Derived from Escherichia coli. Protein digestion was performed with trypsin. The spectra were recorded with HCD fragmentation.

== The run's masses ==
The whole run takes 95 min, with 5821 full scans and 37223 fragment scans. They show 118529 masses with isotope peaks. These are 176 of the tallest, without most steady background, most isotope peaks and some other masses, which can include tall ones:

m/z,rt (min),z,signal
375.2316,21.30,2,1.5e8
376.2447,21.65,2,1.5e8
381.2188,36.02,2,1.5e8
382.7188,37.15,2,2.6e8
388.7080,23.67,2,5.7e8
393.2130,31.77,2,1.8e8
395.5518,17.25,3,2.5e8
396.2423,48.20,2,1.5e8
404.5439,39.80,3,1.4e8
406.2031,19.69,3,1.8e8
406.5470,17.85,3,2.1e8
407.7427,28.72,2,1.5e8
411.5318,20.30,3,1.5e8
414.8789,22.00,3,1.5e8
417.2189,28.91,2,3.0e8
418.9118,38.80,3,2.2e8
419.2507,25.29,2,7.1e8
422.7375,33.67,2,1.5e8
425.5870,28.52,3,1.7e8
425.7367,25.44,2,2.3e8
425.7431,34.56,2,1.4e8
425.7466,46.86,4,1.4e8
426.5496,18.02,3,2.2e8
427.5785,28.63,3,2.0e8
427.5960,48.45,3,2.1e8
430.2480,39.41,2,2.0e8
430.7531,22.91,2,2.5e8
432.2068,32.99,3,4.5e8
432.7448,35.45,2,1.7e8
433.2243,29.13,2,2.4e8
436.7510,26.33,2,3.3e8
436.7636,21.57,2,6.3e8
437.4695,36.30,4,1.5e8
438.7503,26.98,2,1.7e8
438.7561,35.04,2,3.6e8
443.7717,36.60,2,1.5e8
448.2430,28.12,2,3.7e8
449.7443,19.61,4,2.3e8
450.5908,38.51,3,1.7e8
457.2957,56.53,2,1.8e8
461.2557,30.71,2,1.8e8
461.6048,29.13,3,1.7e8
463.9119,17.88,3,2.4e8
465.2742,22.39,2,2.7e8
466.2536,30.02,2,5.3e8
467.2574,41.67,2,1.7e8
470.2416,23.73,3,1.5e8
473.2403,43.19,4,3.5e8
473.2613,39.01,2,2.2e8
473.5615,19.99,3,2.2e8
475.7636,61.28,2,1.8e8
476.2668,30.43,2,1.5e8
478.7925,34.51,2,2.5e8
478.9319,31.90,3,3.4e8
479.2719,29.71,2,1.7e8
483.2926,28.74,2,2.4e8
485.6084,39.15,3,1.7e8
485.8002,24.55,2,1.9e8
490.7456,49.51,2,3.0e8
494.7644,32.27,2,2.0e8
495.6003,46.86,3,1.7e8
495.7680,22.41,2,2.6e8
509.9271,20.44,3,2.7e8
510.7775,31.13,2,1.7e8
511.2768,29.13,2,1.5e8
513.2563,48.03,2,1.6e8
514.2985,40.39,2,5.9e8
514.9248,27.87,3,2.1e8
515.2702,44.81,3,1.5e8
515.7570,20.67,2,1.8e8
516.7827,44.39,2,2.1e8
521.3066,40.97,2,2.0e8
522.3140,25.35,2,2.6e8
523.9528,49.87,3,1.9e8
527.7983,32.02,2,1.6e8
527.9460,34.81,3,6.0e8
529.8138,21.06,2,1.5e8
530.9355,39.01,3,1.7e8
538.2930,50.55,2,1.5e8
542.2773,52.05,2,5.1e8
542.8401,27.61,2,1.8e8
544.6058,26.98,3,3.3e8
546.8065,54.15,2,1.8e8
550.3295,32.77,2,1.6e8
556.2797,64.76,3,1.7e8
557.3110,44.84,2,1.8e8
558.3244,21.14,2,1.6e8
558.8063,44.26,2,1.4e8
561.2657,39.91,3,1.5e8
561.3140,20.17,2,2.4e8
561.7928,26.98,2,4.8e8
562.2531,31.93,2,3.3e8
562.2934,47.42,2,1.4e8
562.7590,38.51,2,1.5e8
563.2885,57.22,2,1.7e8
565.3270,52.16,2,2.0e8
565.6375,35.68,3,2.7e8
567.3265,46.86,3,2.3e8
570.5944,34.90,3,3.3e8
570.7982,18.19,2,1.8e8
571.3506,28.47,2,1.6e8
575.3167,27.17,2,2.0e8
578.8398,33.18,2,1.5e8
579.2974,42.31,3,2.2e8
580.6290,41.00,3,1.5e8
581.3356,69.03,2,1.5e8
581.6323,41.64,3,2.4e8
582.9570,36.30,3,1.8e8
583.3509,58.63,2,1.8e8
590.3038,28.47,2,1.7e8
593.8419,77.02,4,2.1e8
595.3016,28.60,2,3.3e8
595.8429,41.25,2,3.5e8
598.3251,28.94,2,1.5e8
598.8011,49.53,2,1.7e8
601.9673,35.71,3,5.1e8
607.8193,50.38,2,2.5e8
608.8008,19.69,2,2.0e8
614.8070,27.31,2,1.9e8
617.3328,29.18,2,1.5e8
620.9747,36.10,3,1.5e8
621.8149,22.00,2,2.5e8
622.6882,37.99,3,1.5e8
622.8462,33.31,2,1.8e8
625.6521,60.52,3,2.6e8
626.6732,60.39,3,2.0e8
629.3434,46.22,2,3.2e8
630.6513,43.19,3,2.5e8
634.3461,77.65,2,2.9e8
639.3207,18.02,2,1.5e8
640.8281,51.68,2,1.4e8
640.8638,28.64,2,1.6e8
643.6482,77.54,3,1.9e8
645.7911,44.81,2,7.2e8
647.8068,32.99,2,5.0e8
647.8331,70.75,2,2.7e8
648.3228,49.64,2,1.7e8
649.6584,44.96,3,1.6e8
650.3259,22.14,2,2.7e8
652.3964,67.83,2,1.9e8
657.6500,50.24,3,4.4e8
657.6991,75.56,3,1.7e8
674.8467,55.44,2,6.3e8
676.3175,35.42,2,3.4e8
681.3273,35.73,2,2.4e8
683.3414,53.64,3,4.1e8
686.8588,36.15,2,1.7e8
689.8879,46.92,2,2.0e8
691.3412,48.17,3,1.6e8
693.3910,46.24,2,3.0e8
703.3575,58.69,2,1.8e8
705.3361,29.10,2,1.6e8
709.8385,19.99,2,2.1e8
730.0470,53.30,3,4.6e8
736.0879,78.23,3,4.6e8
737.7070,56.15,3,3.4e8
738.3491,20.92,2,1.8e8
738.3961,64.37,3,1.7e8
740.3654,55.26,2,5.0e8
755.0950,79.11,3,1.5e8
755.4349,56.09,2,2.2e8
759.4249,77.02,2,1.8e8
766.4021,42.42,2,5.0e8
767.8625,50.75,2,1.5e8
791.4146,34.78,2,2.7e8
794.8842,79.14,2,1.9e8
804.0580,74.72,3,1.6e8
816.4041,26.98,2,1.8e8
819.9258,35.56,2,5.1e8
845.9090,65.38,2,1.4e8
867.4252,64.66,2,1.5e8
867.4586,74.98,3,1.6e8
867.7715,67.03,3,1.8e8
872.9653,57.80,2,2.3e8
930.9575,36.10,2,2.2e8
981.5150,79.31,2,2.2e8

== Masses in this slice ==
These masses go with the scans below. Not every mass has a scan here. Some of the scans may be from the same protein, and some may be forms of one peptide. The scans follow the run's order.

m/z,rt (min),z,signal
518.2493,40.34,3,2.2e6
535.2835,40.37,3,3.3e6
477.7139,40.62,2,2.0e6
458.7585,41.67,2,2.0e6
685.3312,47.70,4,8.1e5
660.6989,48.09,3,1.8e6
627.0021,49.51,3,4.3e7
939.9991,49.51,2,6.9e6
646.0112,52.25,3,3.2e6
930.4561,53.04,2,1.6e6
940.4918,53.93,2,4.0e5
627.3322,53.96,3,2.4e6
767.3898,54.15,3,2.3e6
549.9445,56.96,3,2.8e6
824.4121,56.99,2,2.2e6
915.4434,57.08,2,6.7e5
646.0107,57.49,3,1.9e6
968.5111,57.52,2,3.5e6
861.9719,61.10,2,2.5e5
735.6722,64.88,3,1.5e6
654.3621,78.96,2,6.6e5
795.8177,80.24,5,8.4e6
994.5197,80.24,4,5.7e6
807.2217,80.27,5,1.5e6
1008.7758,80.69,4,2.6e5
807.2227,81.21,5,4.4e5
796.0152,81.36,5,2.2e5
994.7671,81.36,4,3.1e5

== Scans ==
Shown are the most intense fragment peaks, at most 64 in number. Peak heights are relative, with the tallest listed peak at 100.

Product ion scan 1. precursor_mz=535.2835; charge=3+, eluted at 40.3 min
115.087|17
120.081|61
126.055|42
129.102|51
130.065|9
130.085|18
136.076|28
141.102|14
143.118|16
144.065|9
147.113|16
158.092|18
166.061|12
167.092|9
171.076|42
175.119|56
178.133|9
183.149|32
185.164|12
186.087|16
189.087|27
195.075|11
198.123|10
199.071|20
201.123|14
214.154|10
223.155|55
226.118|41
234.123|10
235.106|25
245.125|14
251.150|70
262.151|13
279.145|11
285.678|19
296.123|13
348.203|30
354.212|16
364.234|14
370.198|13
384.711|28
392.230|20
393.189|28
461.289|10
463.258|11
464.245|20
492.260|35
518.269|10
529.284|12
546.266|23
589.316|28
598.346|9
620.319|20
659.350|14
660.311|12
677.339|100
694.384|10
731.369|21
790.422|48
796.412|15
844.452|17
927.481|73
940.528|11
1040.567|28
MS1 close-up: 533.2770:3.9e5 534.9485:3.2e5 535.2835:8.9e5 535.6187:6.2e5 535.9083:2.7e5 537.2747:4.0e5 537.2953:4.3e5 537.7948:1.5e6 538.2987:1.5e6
Fragment annotation: y1 175.119, y2 262.151, y3 393.189, y4 492.260, y5 620.319, y6 677.339, y7 790.422, y8 927.481, y8++ 464.245, y9 1040.567, y10++ 589.316, y12++ 694.384, y12+++ 463.258, y1-NH3 158.092, y2-NH3 245.125, y6-NH3 660.311, b2-H2O 199.071, b3-H2O 296.123, b5-H2O 546.266, b6-H2O 659.350, b7-H2O 796.412, a2 189.087, prec-H2O+++ 529.284, internal GQ 186.087, internal LH-CO 223.155, internal LH 251.150, internal PLH 348.203, internal LHI 364.234, internal PLHI 461.289, internal PLHIH 598.346
Top hit: ESPLHIHLGQVMSR, probability 0.99

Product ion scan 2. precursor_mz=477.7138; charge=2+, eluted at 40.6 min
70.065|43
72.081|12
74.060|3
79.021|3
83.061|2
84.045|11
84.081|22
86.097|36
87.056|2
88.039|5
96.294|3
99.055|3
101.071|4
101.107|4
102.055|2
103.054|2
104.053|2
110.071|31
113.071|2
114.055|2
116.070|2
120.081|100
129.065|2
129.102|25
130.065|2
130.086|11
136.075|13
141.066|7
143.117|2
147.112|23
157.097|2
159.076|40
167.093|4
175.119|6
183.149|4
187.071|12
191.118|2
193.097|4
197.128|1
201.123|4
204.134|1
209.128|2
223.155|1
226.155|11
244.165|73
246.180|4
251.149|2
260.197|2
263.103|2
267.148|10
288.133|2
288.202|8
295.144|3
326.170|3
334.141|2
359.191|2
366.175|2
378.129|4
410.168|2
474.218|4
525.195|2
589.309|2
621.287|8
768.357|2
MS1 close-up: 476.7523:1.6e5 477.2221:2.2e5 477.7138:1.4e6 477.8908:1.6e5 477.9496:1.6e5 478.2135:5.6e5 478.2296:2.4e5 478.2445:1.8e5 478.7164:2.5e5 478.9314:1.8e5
Fragment annotation: y1 147.112, y2 244.165, y3 359.191, y4 474.218, y5 621.287, y6 768.357, b2 187.071, b3 334.141, y1-H2O 129.102, y1-NH3 130.086, y2-H2O 226.155, a1 88.039, a2 159.076, internal FD 263.103, internal FF-CO 267.148, internal FF 295.144, internal FDD 378.129, internal FFD 410.168, internal FFDD 525.195, imm P 70.065, imm K-NH3 84.081, imm K 101.107, imm F 120.081
Top hit: DAFFDDPK, probability 0.99

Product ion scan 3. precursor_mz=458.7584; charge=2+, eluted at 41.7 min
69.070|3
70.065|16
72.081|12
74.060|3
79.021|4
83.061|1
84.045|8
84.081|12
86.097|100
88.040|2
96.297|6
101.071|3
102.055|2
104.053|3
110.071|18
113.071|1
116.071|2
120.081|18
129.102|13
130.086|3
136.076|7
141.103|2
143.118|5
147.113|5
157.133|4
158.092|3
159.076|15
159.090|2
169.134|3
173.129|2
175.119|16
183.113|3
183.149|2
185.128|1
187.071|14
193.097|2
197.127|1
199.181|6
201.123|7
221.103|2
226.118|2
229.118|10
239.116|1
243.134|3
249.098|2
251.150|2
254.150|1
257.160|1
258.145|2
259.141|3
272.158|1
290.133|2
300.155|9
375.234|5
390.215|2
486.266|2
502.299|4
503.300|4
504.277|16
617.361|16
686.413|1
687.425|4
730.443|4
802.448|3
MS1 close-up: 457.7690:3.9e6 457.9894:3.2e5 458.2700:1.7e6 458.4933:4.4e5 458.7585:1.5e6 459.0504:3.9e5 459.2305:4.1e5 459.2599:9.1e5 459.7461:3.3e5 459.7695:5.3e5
Fragment annotation: y1 175.119, y3 375.234, y4 504.277, y5 617.361, y6 730.443, b2 187.071, b3 300.155, y1-NH3 158.092, y2-NH3 259.141, y4-H2O 486.266, a1 88.040, a2 159.076, a3 272.158, internal AL-CO 157.133, internal VT-CO 173.129, internal VT-H2O 183.113, internal AL 185.128, internal VT 201.123, internal EV 229.118, internal LE 243.134, imm V 72.081, imm T 74.060, imm E-H2O 84.045, imm L/I 86.097, imm E 102.055
Top hit: DALLEVTR, probability 0.99

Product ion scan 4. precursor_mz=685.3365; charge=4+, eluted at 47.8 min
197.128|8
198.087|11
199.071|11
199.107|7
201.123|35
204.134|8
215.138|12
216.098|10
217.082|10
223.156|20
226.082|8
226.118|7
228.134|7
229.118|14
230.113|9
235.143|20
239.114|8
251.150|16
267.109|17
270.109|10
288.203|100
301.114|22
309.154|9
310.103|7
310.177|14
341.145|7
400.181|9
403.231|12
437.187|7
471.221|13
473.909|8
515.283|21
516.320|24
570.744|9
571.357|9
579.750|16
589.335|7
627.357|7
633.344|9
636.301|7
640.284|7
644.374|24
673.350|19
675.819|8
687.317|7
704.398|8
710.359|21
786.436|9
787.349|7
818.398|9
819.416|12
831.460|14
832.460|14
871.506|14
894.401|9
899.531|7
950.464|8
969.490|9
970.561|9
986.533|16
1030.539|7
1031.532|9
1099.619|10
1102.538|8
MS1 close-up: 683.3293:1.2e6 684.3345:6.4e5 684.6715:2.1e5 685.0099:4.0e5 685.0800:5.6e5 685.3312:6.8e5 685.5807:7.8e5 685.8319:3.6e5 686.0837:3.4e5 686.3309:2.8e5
Fragment annotation: none
Top hit: no confident match

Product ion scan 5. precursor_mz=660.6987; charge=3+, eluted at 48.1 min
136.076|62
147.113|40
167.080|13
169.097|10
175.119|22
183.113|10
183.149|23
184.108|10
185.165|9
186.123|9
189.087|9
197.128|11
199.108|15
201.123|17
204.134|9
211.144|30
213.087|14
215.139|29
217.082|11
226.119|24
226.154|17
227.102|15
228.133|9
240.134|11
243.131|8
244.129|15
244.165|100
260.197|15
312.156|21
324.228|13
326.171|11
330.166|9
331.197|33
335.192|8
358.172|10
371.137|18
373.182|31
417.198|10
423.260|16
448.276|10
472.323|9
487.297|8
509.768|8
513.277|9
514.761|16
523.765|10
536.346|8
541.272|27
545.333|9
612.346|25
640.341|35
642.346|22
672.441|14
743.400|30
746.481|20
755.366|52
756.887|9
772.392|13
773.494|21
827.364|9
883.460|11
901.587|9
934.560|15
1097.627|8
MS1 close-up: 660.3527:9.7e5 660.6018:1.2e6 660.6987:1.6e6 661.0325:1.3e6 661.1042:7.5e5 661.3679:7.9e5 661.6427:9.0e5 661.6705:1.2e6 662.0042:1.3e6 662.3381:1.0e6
Fragment annotation: y1 147.113, y2 260.197, y3 423.260, y4 536.346, y6 746.481, y8 934.560, y9 1097.627, b3 373.182, b5 541.272, b6 640.341, b7 755.366, b8 883.460, b9++ 523.765, b9-H2O++ 514.761, a5 513.277, a6 612.346, internal PLL 324.228, imm Y 136.076
Top hit: TRDPAVDKYSTPLLYLK, probability 0.99

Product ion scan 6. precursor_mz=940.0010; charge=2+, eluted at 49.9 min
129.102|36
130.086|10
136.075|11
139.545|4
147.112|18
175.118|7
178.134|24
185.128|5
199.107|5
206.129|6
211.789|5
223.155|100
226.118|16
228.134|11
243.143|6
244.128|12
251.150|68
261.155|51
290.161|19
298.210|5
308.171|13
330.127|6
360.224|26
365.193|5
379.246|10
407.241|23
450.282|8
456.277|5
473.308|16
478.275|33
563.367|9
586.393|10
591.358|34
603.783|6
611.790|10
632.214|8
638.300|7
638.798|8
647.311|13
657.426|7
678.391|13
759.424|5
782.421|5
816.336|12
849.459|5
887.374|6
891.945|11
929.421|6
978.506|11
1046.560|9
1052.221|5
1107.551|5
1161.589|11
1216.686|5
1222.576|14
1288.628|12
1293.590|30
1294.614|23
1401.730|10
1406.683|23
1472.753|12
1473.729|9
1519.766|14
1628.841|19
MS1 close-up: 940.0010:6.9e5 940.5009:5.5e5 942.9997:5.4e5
Fragment annotation: y1 147.112, y2 261.155, y3 360.224, y4 473.308, y5 586.393, y6 657.426, y12 1288.628, y13 1401.730, y14 1472.753, y16 1628.841, b2 251.150, b3 308.171, b4 407.241, b5 478.275, b6 591.358, b7 678.391, b9 849.459, b10 978.506, b11 1107.551, b12 1222.576, b12++ 611.790, b13 1293.590, b13++ 647.311, b14 1406.683, b15 1519.766, y1-H2O 129.102, y1-NH3 130.086, y2-H2O 243.143, y2-NH3 244.128, y4-NH3 456.277, b3-H2O 290.161, b13-H2O++ 638.300, b13-NH3++ 638.798, a2 223.155, a4 379.246, a5 450.282, a6 563.367, internal AI 185.128, internal GVA 228.134, internal ALL 298.210
Top hit: HIGVAISGNEEDALLVNK, probability 0.99

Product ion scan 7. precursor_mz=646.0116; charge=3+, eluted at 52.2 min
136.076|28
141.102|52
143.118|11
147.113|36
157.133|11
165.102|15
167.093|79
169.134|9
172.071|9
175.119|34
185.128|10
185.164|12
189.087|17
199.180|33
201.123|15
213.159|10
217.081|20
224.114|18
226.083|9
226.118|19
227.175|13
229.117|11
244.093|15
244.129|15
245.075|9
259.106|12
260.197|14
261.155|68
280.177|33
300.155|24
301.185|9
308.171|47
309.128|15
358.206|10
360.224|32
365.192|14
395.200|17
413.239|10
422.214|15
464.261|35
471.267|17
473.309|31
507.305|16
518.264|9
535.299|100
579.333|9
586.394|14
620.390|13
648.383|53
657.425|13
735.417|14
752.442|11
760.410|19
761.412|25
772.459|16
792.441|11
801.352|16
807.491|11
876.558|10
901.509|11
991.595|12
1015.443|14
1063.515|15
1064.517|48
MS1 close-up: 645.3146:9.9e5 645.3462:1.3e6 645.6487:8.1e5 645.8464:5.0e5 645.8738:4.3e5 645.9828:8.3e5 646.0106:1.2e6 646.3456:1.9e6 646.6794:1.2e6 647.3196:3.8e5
Compared with scan 6, this peptide measures about 57.03 Da heavier. The peaks in common include scan 6's y1, y2, y3, y4, y5 and y6. Shifted by that mass: scan 6's b2 to 308.171, b3 to 365.192, b4 to 464.261, b5 to 535.299, b6 to 648.383.
Fragment annotation: y1 147.113, y2 261.155, y3 360.224, y4 473.309, y5 586.394, y6 657.425, y7 772.459, b2 308.171, b3 365.192, b4 464.261, b5 535.299, b6 648.383, b7 735.417, b8 792.441, b10++ 518.264, y2-NH3 244.129, a1 167.093, a2 280.177, a5 507.305, a6 620.390, internal AI-CO 157.133, internal GN 172.071, internal AI 185.128, internal LV-CO 185.164, internal LL-CO 199.180, internal IS 201.123, internal LV 213.159, internal ED-CO 217.081, internal NE-H2O 226.083, internal LL 227.175, internal NE 244.093, internal ED 245.075, internal DAL 300.155, internal DALL 413.239
Top hit: (cam)-HIGVAISGNEEDALLVNK, probability 0.60; H(cam)IGVAISGNEEDALLVNK, probability 0.15

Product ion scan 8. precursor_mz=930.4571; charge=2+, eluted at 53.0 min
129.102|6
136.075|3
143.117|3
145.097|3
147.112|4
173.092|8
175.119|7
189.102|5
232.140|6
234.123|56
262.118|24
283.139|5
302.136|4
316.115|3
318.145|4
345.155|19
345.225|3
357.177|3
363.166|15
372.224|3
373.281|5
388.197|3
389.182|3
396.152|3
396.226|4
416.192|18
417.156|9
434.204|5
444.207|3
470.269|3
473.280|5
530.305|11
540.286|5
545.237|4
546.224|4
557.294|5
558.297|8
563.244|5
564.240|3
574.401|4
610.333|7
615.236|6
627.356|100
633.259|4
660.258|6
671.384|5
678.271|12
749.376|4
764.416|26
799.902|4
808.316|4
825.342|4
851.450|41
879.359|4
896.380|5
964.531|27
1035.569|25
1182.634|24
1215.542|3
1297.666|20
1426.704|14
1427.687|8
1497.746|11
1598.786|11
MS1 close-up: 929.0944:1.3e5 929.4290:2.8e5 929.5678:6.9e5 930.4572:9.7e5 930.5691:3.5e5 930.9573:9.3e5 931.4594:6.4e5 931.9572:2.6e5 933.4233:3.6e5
Fragment annotation: y1 175.119, y2 232.140, y3 345.225, y5 473.280, y6 530.305, y7 627.356, y8 764.416, y9 851.450, y10 964.531, y11 1035.569, y12 1182.634, y13 1297.666, y14 1426.704, y15 1497.746, y15++ 749.376, y16 1598.786, y16++ 799.902, b2 262.118, b3 363.166, b4 434.204, b5 563.244, b6 678.271, b7 825.342, b8 896.380, y7-NH3 610.333, b3-H2O 345.155, b4-H2O 416.192, b5-H2O 545.237, b6-H2O 660.258, b11-H2O 1215.542, a2 234.123, internal TA-CO 145.097, internal TA 173.092, internal PGGA 283.139, internal TAE 302.136, internal AED 316.115, internal PGGAL 396.226
Top hit: (cam)-GFTAEDFALSHPGGALGR, probability 0.55

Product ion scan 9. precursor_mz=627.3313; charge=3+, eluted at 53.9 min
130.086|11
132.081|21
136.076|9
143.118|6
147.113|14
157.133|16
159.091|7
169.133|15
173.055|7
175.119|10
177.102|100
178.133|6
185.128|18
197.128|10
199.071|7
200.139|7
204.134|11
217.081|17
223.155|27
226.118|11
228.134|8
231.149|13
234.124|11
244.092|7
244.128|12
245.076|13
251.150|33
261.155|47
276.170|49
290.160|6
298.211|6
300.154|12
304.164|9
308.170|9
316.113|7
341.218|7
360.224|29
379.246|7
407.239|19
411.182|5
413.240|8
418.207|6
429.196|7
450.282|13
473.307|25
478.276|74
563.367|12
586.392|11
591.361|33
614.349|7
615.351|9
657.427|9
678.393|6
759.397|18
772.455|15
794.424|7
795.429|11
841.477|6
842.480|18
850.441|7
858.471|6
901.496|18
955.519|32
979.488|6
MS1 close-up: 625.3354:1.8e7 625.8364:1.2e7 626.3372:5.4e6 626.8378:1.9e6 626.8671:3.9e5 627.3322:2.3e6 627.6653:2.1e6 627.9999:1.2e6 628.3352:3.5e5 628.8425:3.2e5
Relative to scan 6, this peptide measures about 0.98 Da heavier. Recurring here: that scan's b6, b7, y1, y2, y3, y4, y5 and y6. Moved by the same mass: that scan's b9 to 850.441, b10 to 979.488.
Fragment annotation: y1 147.113, y2 261.155, y3 360.224, y4 473.307, y5 586.392, y6 657.427, y7 772.455, y8 901.496, b2 251.150, b3 308.170, b4 407.239, b5 478.276, b6 591.361, b7 678.393, b9 850.441, b10 979.488, y1-NH3 130.086, y2-NH3 244.128, b3-H2O 290.160, a2 223.155, a4 379.246, a5 450.282, a6 563.367, internal AI-CO 157.133, internal GN(deam) 173.055, internal AI 185.128, internal N(deam)E-CO 217.081, internal GVA 228.134, internal N(deam)E 245.076, internal ALL 298.211, internal DAL 300.154, internal EDA 316.113, internal IGVA 341.218, internal DALL 413.240, internal EDAL 429.196
Top hit: HIGVAISGN(deam)EEDALLVNK, probability 0.98

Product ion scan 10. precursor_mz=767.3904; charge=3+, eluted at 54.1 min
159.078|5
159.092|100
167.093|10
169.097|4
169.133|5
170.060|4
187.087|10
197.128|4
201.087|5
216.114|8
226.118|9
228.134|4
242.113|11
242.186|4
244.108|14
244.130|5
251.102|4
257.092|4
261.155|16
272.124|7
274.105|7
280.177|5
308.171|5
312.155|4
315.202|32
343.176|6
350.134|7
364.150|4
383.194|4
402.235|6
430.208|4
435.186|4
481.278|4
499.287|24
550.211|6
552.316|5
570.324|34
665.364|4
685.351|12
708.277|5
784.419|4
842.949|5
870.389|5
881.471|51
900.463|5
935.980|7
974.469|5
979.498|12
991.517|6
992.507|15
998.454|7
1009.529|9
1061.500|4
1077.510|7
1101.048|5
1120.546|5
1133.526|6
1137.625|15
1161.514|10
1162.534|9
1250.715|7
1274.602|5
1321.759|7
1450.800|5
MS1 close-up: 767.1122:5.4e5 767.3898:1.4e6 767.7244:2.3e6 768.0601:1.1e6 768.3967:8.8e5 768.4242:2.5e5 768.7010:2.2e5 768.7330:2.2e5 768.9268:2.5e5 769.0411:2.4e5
Fragment annotation: y3 315.202, y4 402.235, y5 499.287, y6 570.324, y7 685.351, y8 784.419, y9 881.471, y10 1009.529, y11 1137.625, y12 1250.715, y14 1450.800, y16++ 842.949, y17++ 900.463, y18++ 935.980, y19++ 979.498, y21++ 1101.048, b3 343.176, b4 430.208, y5-H2O 481.278, y6-H2O 552.316, y10-H2O 991.517, y10-NH3 992.507, b12-NH3 1274.602, internal SA 159.078, internal AP 169.097, internal PV-CO 169.133, internal PV 197.128, internal AE 201.087, internal GW-CO 216.114, internal QP 226.118, internal LK 242.186, internal GW 244.108, internal AEA 272.124, internal SAD 274.105, internal PVD 312.155, internal ADY 350.134, internal YAE 364.150, internal PVDA 383.194, internal YAEA 435.186, imm W 159.092
Top hit: VGWSADYAEALKQPVDAPSPAK, probability 0.99

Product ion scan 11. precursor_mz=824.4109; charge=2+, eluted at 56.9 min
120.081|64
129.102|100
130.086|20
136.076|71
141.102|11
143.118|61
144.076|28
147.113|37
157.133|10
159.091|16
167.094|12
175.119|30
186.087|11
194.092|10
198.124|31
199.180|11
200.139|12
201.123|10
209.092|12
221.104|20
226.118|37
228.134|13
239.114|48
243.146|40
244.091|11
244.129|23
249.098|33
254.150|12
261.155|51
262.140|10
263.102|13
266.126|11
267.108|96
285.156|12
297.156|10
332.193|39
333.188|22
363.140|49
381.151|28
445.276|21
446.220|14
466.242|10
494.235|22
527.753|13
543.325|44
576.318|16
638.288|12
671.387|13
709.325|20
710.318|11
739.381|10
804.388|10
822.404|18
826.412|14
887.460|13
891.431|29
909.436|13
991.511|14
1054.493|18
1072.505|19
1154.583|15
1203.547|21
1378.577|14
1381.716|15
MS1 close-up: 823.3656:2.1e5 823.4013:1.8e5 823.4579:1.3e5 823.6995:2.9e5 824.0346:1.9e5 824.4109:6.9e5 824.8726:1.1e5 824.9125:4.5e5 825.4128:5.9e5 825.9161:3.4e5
Fragment annotation: y1 147.113, y2 261.155, y3 332.193, y4 445.276, y5 576.318, y6 739.381, y7 826.412, y11 1154.583, y13 1381.716, b2 267.108, b3 381.151, b4 494.235, b6 638.288, b7 709.325, b8 822.404, b9 909.436, b10 1072.505, b11 1203.547, y1-H2O 129.102, y1-NH3 130.086, y2-H2O 243.146, y2-NH3 244.129, b2-H2O 249.098, b3-H2O 363.140, b9-H2O 891.431, b9-H2O++ 446.220, b10-H2O 1054.493, b10-H2O++ 527.753, a2 239.114, a4 466.242, internal AN 186.087, internal NL-CO 200.139, internal LS 201.123, internal NL 228.134, internal EN 244.091, internal NLG 285.156, imm Y 136.076
Top hit: HENLGSALSYMLANK, probability 0.99

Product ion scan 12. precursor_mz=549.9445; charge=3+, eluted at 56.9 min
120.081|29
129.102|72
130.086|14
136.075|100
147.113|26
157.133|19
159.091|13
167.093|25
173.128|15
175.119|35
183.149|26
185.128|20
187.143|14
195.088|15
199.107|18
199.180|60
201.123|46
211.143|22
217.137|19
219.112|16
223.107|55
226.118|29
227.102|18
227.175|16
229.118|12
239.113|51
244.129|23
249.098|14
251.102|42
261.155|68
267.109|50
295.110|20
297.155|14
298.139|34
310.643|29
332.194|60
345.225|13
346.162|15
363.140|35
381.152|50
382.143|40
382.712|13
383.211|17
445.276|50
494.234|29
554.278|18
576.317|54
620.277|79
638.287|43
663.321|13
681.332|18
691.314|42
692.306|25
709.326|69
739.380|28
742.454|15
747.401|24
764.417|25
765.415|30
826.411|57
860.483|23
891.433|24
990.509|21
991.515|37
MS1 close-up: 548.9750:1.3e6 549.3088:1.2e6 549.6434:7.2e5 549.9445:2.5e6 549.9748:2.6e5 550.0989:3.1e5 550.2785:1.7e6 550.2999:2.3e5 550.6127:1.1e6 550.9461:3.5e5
The same neutral mass as scan 11, at another charge and at about the same time. The peaks in common include scan 11's b7, y1, y2, y3, y4, y5, y6 and y7.
Fragment annotation: y1 147.113, y2 261.155, y3 332.194, y4 445.276, y5 576.317, y6 739.380, y7 826.411, b2 267.109, b3 381.152, b4 494.234, b6 638.287, b7 709.326, y1-H2O 129.102, y1-NH3 130.086, y2-NH3 244.129, b2-H2O 249.098, b3-H2O 363.140, b6-H2O 620.277, b6-H2O++ 310.643, b7-H2O 691.314, b7-H2O++ 346.162, b9-H2O 891.433, a2 239.113, a7 681.332, internal AL-CO 157.133, internal LS-CO 173.128, internal AL 185.128, internal LS 201.123, internal SY-CO 223.107, internal SY 251.102, internal YM 295.110, internal SYM 382.143, imm Y 136.075
Top hit: HENLGSALSYMLANK, probability 0.99

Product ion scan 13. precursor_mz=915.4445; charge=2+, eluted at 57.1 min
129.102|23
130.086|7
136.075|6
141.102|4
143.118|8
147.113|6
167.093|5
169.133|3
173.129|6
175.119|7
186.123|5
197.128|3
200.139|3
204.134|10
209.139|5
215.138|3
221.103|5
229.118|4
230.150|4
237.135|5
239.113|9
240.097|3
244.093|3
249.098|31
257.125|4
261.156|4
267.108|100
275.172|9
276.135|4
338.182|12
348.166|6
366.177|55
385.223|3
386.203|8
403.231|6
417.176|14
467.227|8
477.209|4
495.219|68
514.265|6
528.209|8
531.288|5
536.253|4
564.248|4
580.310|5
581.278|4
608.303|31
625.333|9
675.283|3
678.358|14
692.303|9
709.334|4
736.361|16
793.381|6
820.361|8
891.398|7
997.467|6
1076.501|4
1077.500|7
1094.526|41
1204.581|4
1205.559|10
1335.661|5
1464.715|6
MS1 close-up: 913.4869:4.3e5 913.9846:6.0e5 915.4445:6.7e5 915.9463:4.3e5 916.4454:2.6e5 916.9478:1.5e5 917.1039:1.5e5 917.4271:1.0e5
Fragment annotation: y1 147.113, y2 204.134, y3 275.172, y4 403.231, y5 531.288, y6 678.358, y7 793.381, y9 997.467, y10 1094.526, y12 1335.661, y13 1464.715, b2 267.108, b3 366.177, b4 495.219, b5 608.303, b6 736.361, y1-H2O 129.102, y1-NH3 130.086, y2-H2O 186.123, y4-NH3 386.203, y5-NH3 514.265, y10-NH3 1077.500, y11-H2O 1204.581, y11-NH3 1205.559, b2-H2O 249.098, b3-H2O 348.166, b4-H2O 477.209, a2 239.113, a3 338.182, a4 467.227, a5 580.310, internal HV-CO 209.139, internal VE 229.118, internal HV 237.135, internal QQ 257.125, internal FQ 276.135, internal PGFD 417.176, internal PGFDF 564.248, internal PGFDFQ 692.303
Top hit: (ac)-SHVELQPGFDFQQAGK, probability 0.99

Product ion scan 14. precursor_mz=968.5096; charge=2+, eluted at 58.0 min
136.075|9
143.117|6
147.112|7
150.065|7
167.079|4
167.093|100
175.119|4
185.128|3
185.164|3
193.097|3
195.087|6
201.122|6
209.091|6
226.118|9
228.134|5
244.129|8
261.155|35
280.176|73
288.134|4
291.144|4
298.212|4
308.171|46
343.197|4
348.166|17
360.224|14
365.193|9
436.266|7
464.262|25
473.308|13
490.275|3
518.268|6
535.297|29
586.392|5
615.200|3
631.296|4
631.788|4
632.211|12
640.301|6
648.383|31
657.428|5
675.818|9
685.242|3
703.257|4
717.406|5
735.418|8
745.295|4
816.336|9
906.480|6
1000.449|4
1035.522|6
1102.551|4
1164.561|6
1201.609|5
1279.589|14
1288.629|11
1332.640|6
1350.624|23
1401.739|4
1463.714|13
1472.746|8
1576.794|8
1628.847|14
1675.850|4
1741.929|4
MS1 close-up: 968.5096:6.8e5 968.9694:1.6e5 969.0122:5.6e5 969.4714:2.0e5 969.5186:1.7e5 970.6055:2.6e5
Compared with scan 6, the neutral mass is about 57.02 Da heavier. Recurring here: scan 6's y2, y3, y4, y5, y6, y12, y14 and y16. Moved by the same mass: that scan's b2 to 308.171, b3 to 365.193, b4 to 464.262, b5 to 535.297, b6 to 648.383.
Fragment annotation: y1 147.112, y2 261.155, y3 360.224, y4 473.308, y5 586.392, y6 657.428, y11 1201.609, y12 1288.629, y14 1472.746, y16 1628.847, y17 1741.929, b2 308.171, b3 365.193, b4 464.262, b5 535.297, b6 648.383, b7 735.418, b9 906.480, b10 1035.522, b10++ 518.268, b11 1164.561, b12 1279.589, b12++ 640.301, b13 1350.624, b13++ 675.818, b14 1463.714, b15 1576.794, b16 1675.850, y2-NH3 244.129, y3-NH3 343.197, b7-H2O 717.406, b12-H2O++ 631.296, b12-NH3++ 631.788, a1 167.093, a2 280.176, a4 436.266, internal AI 185.128, internal IS 201.122, internal GVA 228.134, internal ALL 298.212
Top hit: H(cam)IGVAISGNEEDALLVNK, probability 0.85

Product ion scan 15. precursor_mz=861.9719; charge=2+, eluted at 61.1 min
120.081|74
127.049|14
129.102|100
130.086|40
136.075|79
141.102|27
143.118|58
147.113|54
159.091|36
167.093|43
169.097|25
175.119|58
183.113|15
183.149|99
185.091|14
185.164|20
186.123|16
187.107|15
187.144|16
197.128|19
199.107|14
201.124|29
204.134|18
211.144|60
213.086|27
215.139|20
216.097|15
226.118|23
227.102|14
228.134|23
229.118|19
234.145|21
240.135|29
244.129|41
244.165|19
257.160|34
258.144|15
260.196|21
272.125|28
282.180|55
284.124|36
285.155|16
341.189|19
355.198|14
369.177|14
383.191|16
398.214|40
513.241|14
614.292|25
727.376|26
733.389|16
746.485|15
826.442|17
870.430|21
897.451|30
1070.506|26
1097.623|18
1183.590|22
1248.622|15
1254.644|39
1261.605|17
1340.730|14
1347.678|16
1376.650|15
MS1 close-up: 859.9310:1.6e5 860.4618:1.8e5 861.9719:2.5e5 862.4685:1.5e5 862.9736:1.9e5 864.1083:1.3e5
Relative to scan 5, the neutral mass is about 257.15 Da lighter. The peaks in common include scan 5's y1, y2, y6 and y9. Shifted by that mass: scan 5's b5 to 284.124 (b3 here), b6 to 383.191 (b4 here).
Fragment annotation: y1 147.113, y2 260.196, y6 746.485, y9 1097.623, y11 1340.730, b2 213.086, b3 284.124, b4 383.191, y1-H2O 129.102, y1-NH3 130.086, a2 185.091, a4 355.198, imm Y 136.075
Top hit: DPAVDKYSTPLLYLK, probability 0.99

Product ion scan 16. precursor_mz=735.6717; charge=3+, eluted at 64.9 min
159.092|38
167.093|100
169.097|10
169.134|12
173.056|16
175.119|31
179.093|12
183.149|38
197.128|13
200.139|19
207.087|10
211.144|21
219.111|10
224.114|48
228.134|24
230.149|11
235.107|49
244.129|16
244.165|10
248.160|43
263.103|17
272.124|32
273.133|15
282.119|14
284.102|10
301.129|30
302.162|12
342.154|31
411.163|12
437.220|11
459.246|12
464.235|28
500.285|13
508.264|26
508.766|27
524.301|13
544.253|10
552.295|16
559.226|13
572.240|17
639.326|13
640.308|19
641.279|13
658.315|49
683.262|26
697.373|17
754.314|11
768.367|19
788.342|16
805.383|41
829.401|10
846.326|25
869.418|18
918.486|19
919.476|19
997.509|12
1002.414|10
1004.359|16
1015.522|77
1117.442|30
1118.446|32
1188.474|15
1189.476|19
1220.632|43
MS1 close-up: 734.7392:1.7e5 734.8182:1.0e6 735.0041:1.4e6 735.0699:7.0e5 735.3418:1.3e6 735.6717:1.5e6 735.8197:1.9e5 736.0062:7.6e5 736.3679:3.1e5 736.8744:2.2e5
Fragment annotation: none
Top hit: unassigned

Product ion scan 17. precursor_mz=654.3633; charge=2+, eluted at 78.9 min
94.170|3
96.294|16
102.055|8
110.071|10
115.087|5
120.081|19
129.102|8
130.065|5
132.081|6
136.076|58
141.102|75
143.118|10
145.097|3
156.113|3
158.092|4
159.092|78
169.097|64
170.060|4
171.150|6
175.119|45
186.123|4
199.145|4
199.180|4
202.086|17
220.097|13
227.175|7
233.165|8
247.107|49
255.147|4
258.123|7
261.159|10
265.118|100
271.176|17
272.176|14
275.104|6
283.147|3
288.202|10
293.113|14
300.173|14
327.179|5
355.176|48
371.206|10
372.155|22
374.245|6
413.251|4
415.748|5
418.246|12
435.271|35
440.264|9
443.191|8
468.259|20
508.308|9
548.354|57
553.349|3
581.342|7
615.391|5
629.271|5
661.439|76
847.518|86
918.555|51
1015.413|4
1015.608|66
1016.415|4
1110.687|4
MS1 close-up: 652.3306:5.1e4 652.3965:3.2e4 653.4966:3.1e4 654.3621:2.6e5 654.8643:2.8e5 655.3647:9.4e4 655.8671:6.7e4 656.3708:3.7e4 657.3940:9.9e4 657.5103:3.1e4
Fragment annotation: y1 175.119, y2 288.202, y3 435.271, y4 548.354, y5 661.439, y6 847.518, y7 918.555, y8 1015.608, y8++ 508.308, b2 293.113, y1-NH3 158.092, y2-NH3 271.176, y3-NH3 418.246, y6-NH3++ 415.748, b2-H2O 275.104, b3-H2O 372.155, b4-H2O 443.191, b5-H2O 629.271, a1 102.055, a2 265.118, internal PA-CO 141.102, internal PA 169.097, internal LI-CO 199.180, internal LI 227.175, internal IF-CO 233.165, internal AW 258.123, internal IF 261.159, internal WL-CO 272.176, internal WL 300.173, internal PAW 355.176, internal AWL 371.206, internal LIF 374.245, internal WLI 413.251, internal PAWL 468.259, internal PAWLI 581.342, imm F 120.081, imm Y 136.076, imm W 159.092
Top hit: EYPAWLIFLR, probability 0.99

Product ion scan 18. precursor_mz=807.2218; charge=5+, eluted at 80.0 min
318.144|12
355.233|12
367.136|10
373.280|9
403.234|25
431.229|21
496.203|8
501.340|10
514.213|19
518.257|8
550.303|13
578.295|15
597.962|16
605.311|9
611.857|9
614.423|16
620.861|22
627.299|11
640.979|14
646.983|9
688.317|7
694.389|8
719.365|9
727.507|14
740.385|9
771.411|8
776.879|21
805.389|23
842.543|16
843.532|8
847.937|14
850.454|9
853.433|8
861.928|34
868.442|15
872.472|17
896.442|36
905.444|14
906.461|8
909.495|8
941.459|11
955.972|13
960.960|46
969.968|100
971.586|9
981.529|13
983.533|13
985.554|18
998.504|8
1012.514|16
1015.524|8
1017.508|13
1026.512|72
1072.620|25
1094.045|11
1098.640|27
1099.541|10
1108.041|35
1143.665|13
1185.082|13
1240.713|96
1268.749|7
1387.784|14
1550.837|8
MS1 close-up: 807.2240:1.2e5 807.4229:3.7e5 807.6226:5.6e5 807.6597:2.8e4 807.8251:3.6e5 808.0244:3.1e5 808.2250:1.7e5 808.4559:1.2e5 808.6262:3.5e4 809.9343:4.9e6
Fragment annotation: y3 373.280, y4 501.340, y5 614.423, y6 727.507, y7 842.543, y8 971.586, y9 1072.620, y10 1143.665, y11 1240.713, y11++ 620.861, y12 1387.784, y12++ 694.389, y13 1550.837, y16++ 909.495, b3 367.136, b6 688.317, b9 1015.524, b10++ 605.311, b12++ 719.365, b13++ 776.879, b13+++ 518.257, b14++ 805.389, b15++ 861.928, b16++ 905.444, b17++ 969.968, b17+++ 646.983, b18++ 1026.512, b19++ 1108.041, b21++ 1185.082, y11-H2O++ 611.857, b9-NH3 998.504, b16-H2O++ 896.442, b17-H2O++ 960.960, b18-H2O++ 1017.508, b19-NH3++ 1099.541, internal YPG 318.144, internal ILQ 355.233, internal LYPG 431.229, internal PATED 514.213, internal PGIYF 578.295, internal PATEDI 627.299
Top hit: HNDAHLTLIH(cam)IDDGLSELYPGIYFPATEDILQLLK, probability 0.80

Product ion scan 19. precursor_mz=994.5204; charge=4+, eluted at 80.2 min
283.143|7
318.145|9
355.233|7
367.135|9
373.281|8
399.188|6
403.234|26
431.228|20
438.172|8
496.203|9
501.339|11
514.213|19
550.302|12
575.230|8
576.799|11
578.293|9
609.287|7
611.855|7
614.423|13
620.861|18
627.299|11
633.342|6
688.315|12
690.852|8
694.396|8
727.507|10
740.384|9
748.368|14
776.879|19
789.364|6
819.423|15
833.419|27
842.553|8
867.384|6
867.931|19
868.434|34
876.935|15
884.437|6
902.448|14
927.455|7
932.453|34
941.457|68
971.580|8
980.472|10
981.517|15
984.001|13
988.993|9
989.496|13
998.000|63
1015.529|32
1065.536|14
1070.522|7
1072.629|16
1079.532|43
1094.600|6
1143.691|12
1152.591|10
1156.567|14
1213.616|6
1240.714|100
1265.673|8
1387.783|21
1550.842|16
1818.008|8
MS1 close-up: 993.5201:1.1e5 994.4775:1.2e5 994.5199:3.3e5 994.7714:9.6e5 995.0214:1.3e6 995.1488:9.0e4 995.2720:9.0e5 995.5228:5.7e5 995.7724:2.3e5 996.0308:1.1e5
Fragment annotation: y3 373.281, y4 501.339, y5 614.423, y6 727.507, y8 971.580, y9 1072.629, y11 1240.714, y11++ 620.861, y12 1387.783, y12++ 694.396, y13 1550.842, y16 1818.008, b3 367.135, b4 438.172, b5 575.230, b6 688.315, b7 789.364, b8 902.448, b9 1015.529, b10 1152.591, b10++ 576.799, b11 1265.673, b11++ 633.342, b12++ 690.852, b13++ 748.368, b14++ 776.879, b15++ 833.419, b16++ 876.935, b17++ 941.457, b18++ 998.000, b19++ 1079.532, b21++ 1156.567, y11-H2O++ 611.855, b8-H2O 884.437, b16-H2O++ 867.931, b17-H2O++ 932.453, b18-H2O++ 988.993, b19-H2O++ 1070.522, internal YPG 318.145, internal ILQ 355.233, internal PATE 399.188, internal LYPG 431.228, internal PATED 514.213, internal PGIYF 578.293, internal PATEDI 627.299, b16-H2O++ 13C 868.434, b18-H2O++ 13C 989.496
Top hit: HNDAHLTLIHIDDGLSELYPGIYFPATEDILQLLK, probability 0.99

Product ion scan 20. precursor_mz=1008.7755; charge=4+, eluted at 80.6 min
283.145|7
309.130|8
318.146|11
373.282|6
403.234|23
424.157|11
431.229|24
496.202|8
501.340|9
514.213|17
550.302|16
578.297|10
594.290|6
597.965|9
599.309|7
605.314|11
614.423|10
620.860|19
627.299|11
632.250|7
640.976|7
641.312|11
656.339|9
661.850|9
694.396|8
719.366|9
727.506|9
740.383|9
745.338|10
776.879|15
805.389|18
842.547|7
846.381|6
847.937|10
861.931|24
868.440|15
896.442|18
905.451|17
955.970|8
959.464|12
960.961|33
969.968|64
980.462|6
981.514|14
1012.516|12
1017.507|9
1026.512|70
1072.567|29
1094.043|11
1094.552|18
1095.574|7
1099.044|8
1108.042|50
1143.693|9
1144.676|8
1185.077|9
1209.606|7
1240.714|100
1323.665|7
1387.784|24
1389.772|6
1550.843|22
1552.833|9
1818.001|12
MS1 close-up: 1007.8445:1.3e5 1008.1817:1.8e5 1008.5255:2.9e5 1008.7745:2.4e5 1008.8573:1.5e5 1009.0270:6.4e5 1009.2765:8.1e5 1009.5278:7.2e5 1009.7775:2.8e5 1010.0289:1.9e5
Against scan 19, the neutral mass is about 57.02 Da heavier. Recurring here: scan 19's y5, y6, y11, y11++, y12, y12++, y13 and y16. Moved by the same mass: that scan's b3 to 424.157, b5 to 632.250, b6 to 745.338, b7 to 846.381, b8 to 959.464.
Fragment annotation: y3 373.282, y4 501.340, y5 614.423, y6 727.506, y11 1240.714, y11++ 620.860, y12 1387.784, y12++ 694.396, y13 1550.843, y16 1818.001, b2 309.130, b3 424.157, b5 632.250, b6 745.338, b7 846.381, b8 959.464, b10 1209.606, b10++ 605.314, b11++ 661.850, b12++ 719.366, b13++ 776.879, b14++ 805.389, b15++ 861.931, b16++ 905.451, b17++ 969.968, b18++ 1026.512, b19++ 1108.042, b21++ 1185.077, b16-H2O++ 896.442, b17-H2O++ 960.961, b18-H2O++ 1017.507, b19-H2O++ 1099.044, internal YPG 318.146, internal LYPG 431.229, internal PATED 514.213, internal PGIYF 578.297, internal PATEDI 627.299
Top hit: H(cam)NDAHLTLIHIDDGLSELYPGIYFPATEDILQLLK, probability 0.65; (cam)-HNDAHLTLIHIDDGLSELYPGIYFPATEDILQLLK, probability 0.05

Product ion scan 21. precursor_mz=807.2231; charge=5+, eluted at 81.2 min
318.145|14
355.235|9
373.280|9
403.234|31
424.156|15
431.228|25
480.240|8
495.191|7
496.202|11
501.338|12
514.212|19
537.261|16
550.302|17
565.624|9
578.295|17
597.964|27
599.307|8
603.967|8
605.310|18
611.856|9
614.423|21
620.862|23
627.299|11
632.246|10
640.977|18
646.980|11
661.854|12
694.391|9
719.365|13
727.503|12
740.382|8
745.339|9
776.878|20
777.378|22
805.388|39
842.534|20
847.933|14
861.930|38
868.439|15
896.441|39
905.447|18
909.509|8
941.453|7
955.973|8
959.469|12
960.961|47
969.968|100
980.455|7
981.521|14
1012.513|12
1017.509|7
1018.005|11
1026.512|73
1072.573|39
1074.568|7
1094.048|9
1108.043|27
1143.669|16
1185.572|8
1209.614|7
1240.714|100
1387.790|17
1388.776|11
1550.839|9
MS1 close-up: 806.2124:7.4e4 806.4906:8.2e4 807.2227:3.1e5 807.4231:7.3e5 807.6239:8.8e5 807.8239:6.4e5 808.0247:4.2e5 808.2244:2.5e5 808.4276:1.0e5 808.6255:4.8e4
Compared with scan 19, this peptide measures about 57.03 Da heavier. Shared peaks include that scan's y4, y5, y6, y11, y11++, y12, y12++ and y13. Shifted by that mass: scan 19's b3 to 424.156, b4 to 495.191, b5 to 632.246, b6 to 745.339, b8 to 959.469.
Fragment annotation: y3 373.280, y4 501.338, y5 614.423, y6 727.503, y7 842.534, y10 1143.669, y11 1240.714, y11++ 620.862, y12 1387.790, y12++ 694.391, y13 1550.839, y16++ 909.509, b3 424.156, b4 495.191, b5 632.246, b6 745.339, b8 959.469, b8++ 480.240, b10 1209.614, b10++ 605.310, b11++ 661.854, b12++ 719.365, b13++ 776.878, b14++ 805.388, b14+++ 537.261, b15++ 861.930, b16++ 905.447, b16+++ 603.967, b17++ 969.968, b17+++ 646.980, b18++ 1026.512, b19++ 1108.043, y11-H2O++ 611.856, b8-H2O 941.453, b16-H2O++ 896.441, b17-H2O++ 960.961, b18-H2O++ 1017.509, b18-NH3++ 1018.005, internal YPG 318.145, internal ILQ 355.235, internal LYPG 431.228, internal PATED 514.212, internal PGIYF 578.295, internal PATEDI 627.299, b13++ 13C 777.378
Top hit: H(cam)NDAHLTLIHIDDGLSELYPGIYFPATEDILQLLK, probability 0.55; HND(cam)AHLTLIHIDDGLSELYPGIYFPATEDILQLLK, probability 0.05; (cam)-HNDAHLTLIHIDDGLSELYPGIYFPATEDILQLLK, probability 0.05

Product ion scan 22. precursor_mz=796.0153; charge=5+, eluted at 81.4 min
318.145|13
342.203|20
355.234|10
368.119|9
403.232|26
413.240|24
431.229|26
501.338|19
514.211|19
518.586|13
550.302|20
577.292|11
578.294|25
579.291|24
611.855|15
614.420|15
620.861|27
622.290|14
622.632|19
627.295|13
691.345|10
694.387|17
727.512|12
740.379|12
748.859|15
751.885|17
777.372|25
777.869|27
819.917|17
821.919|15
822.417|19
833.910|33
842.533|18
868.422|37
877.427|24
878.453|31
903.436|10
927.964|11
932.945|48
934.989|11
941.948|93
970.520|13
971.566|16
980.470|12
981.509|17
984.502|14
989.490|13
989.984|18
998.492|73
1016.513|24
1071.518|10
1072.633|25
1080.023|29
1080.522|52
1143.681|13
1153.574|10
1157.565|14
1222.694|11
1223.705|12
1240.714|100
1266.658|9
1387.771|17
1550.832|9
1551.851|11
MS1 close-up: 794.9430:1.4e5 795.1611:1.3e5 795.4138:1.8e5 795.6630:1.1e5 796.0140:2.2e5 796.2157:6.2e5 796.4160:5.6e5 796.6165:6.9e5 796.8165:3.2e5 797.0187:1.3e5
Compared with scan 19, this peptide measures about 0.99 Da heavier. Shared peaks include scan 19's y6, y8, y9, y11, y11++, y12, y12++ and y13. Shifted by that mass, divided by the ion's charge: that scan's b3 to 368.119, b8 to 903.436, b9 to 1016.513, b10 to 1153.574, b10++ to 577.292.
Fragment annotation: y4 501.338, y5 614.420, y6 727.512, y7 842.533, y8 971.566, y9 1072.633, y11 1240.714, y11++ 620.861, y12 1387.771, y12++ 694.387, y13 1550.832, b3 368.119, b8 903.436, b9 1016.513, b10 1153.574, b10++ 577.292, b11 1266.658, b12++ 691.345, b13++ 748.859, b14++ 777.372, b14+++ 518.586, b15++ 833.910, b16++ 877.427, b17++ 941.948, b18++ 998.492, b19++ 1080.023, y11-H2O 1222.694, y11-H2O++ 611.855, b16-H2O++ 868.422, b17-H2O++ 932.945, b18-H2O++ 989.490, b18-NH3++ 989.984, b19-NH3++ 1071.518, internal YPG 318.145, internal DIL 342.203, internal ILQ 355.234, internal LYPG 431.229, internal PATED 514.211, internal PGIYF 578.294, internal PATEDI 627.295, b14++ 13C 777.869, b19++ 13C 1080.522, y11-H2O 13C 1223.705
Top hit: HN(deam)DAHLTLIHIDDGLSELYPGIYFPATEDILQLLK, probability 0.95

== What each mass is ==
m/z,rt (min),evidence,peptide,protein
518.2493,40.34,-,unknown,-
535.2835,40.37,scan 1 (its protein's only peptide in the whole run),ESPLHIHLGQVMSR,rsmE (rests on one peptide)
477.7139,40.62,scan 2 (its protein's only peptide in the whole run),DAFFDDPK,gltL (rests on one peptide)
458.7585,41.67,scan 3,DALLEVTR,kdsD
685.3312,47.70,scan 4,unknown,-
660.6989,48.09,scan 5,TRDPAVDKYSTPLLYLK,cysE
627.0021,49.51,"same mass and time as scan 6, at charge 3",HIGVAISGNEEDALLVNK,uspD
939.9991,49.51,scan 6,HIGVAISGNEEDALLVNK,uspD
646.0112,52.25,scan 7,(cam)-HIGVAISGNEEDALLVNK (uncertain),"uspD, if the peptide is right"
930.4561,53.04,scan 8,(cam)-GFTAEDFALSHPGGALGR (uncertain),"kdsD, if the peptide is right"
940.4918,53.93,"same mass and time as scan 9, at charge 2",HIGVAISGN(deam)EEDALLVNK,uspD
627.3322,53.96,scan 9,HIGVAISGN(deam)EEDALLVNK,uspD
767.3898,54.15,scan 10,VGWSADYAEALKQPVDAPSPAK,yecD
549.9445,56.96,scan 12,HENLGSALSYMLANK,cysE
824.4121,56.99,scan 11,HENLGSALSYMLANK,cysE
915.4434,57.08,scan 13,(ac)-SHVELQPGFDFQQAGK,kdsD
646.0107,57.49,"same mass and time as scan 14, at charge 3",H(cam)IGVAISGNEEDALLVNK,uspD
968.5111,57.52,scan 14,H(cam)IGVAISGNEEDALLVNK,uspD
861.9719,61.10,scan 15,DPAVDKYSTPLLYLK,cysE
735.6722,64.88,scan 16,unknown,-
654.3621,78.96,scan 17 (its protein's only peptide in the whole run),EYPAWLIFLR,ybfA (rests on one peptide)
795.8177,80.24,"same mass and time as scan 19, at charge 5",HNDAHLTLIHIDDGLSELYPGIYFPATEDILQLLK,uspD
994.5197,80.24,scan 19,HNDAHLTLIHIDDGLSELYPGIYFPATEDILQLLK,uspD
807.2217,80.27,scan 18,HNDAHLTLIH(cam)IDDGLSELYPGIYFPATEDILQLLK (uncertain),"uspD, if the peptide is right"
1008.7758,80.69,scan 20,H(cam)NDAHLTLIHIDDGLSELYPGIYFPATEDILQLLK (uncertain),"uspD, if the peptide is right"
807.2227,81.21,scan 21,H(cam)NDAHLTLIHIDDGLSELYPGIYFPATEDILQLLK (uncertain),"uspD, if the peptide is right"
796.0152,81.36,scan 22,HN(deam)DAHLTLIHIDDGLSELYPGIYFPATEDILQLLK,uspD
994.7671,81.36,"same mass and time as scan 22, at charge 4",HN(deam)DAHLTLIHIDDGLSELYPGIYFPATEDILQLLK,uspD

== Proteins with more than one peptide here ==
- Scans 3 and 13: 2 peptides of Arabinose 5-phosphate isomerase KdsD (kdsD, Q8X9J0). These scans cover residues 2-17 and 227-234 of its 328 residues. Scan 8 may belong here too.
- Scans 5, 11, 12 and 15: 3 peptides of Serine acetyltransferase (cysE, P0A9D6). These scans cover residues 38-52 and 90-106 of its 273 residues.
- Scans 6, 9, 14, 19 and 22: 2 peptides of Universal stress protein D (uspD, P67090). These scans cover residues 5-22 and 29-63 of its 142 residues. Scans 7, 18, 20 and 21 may belong here too.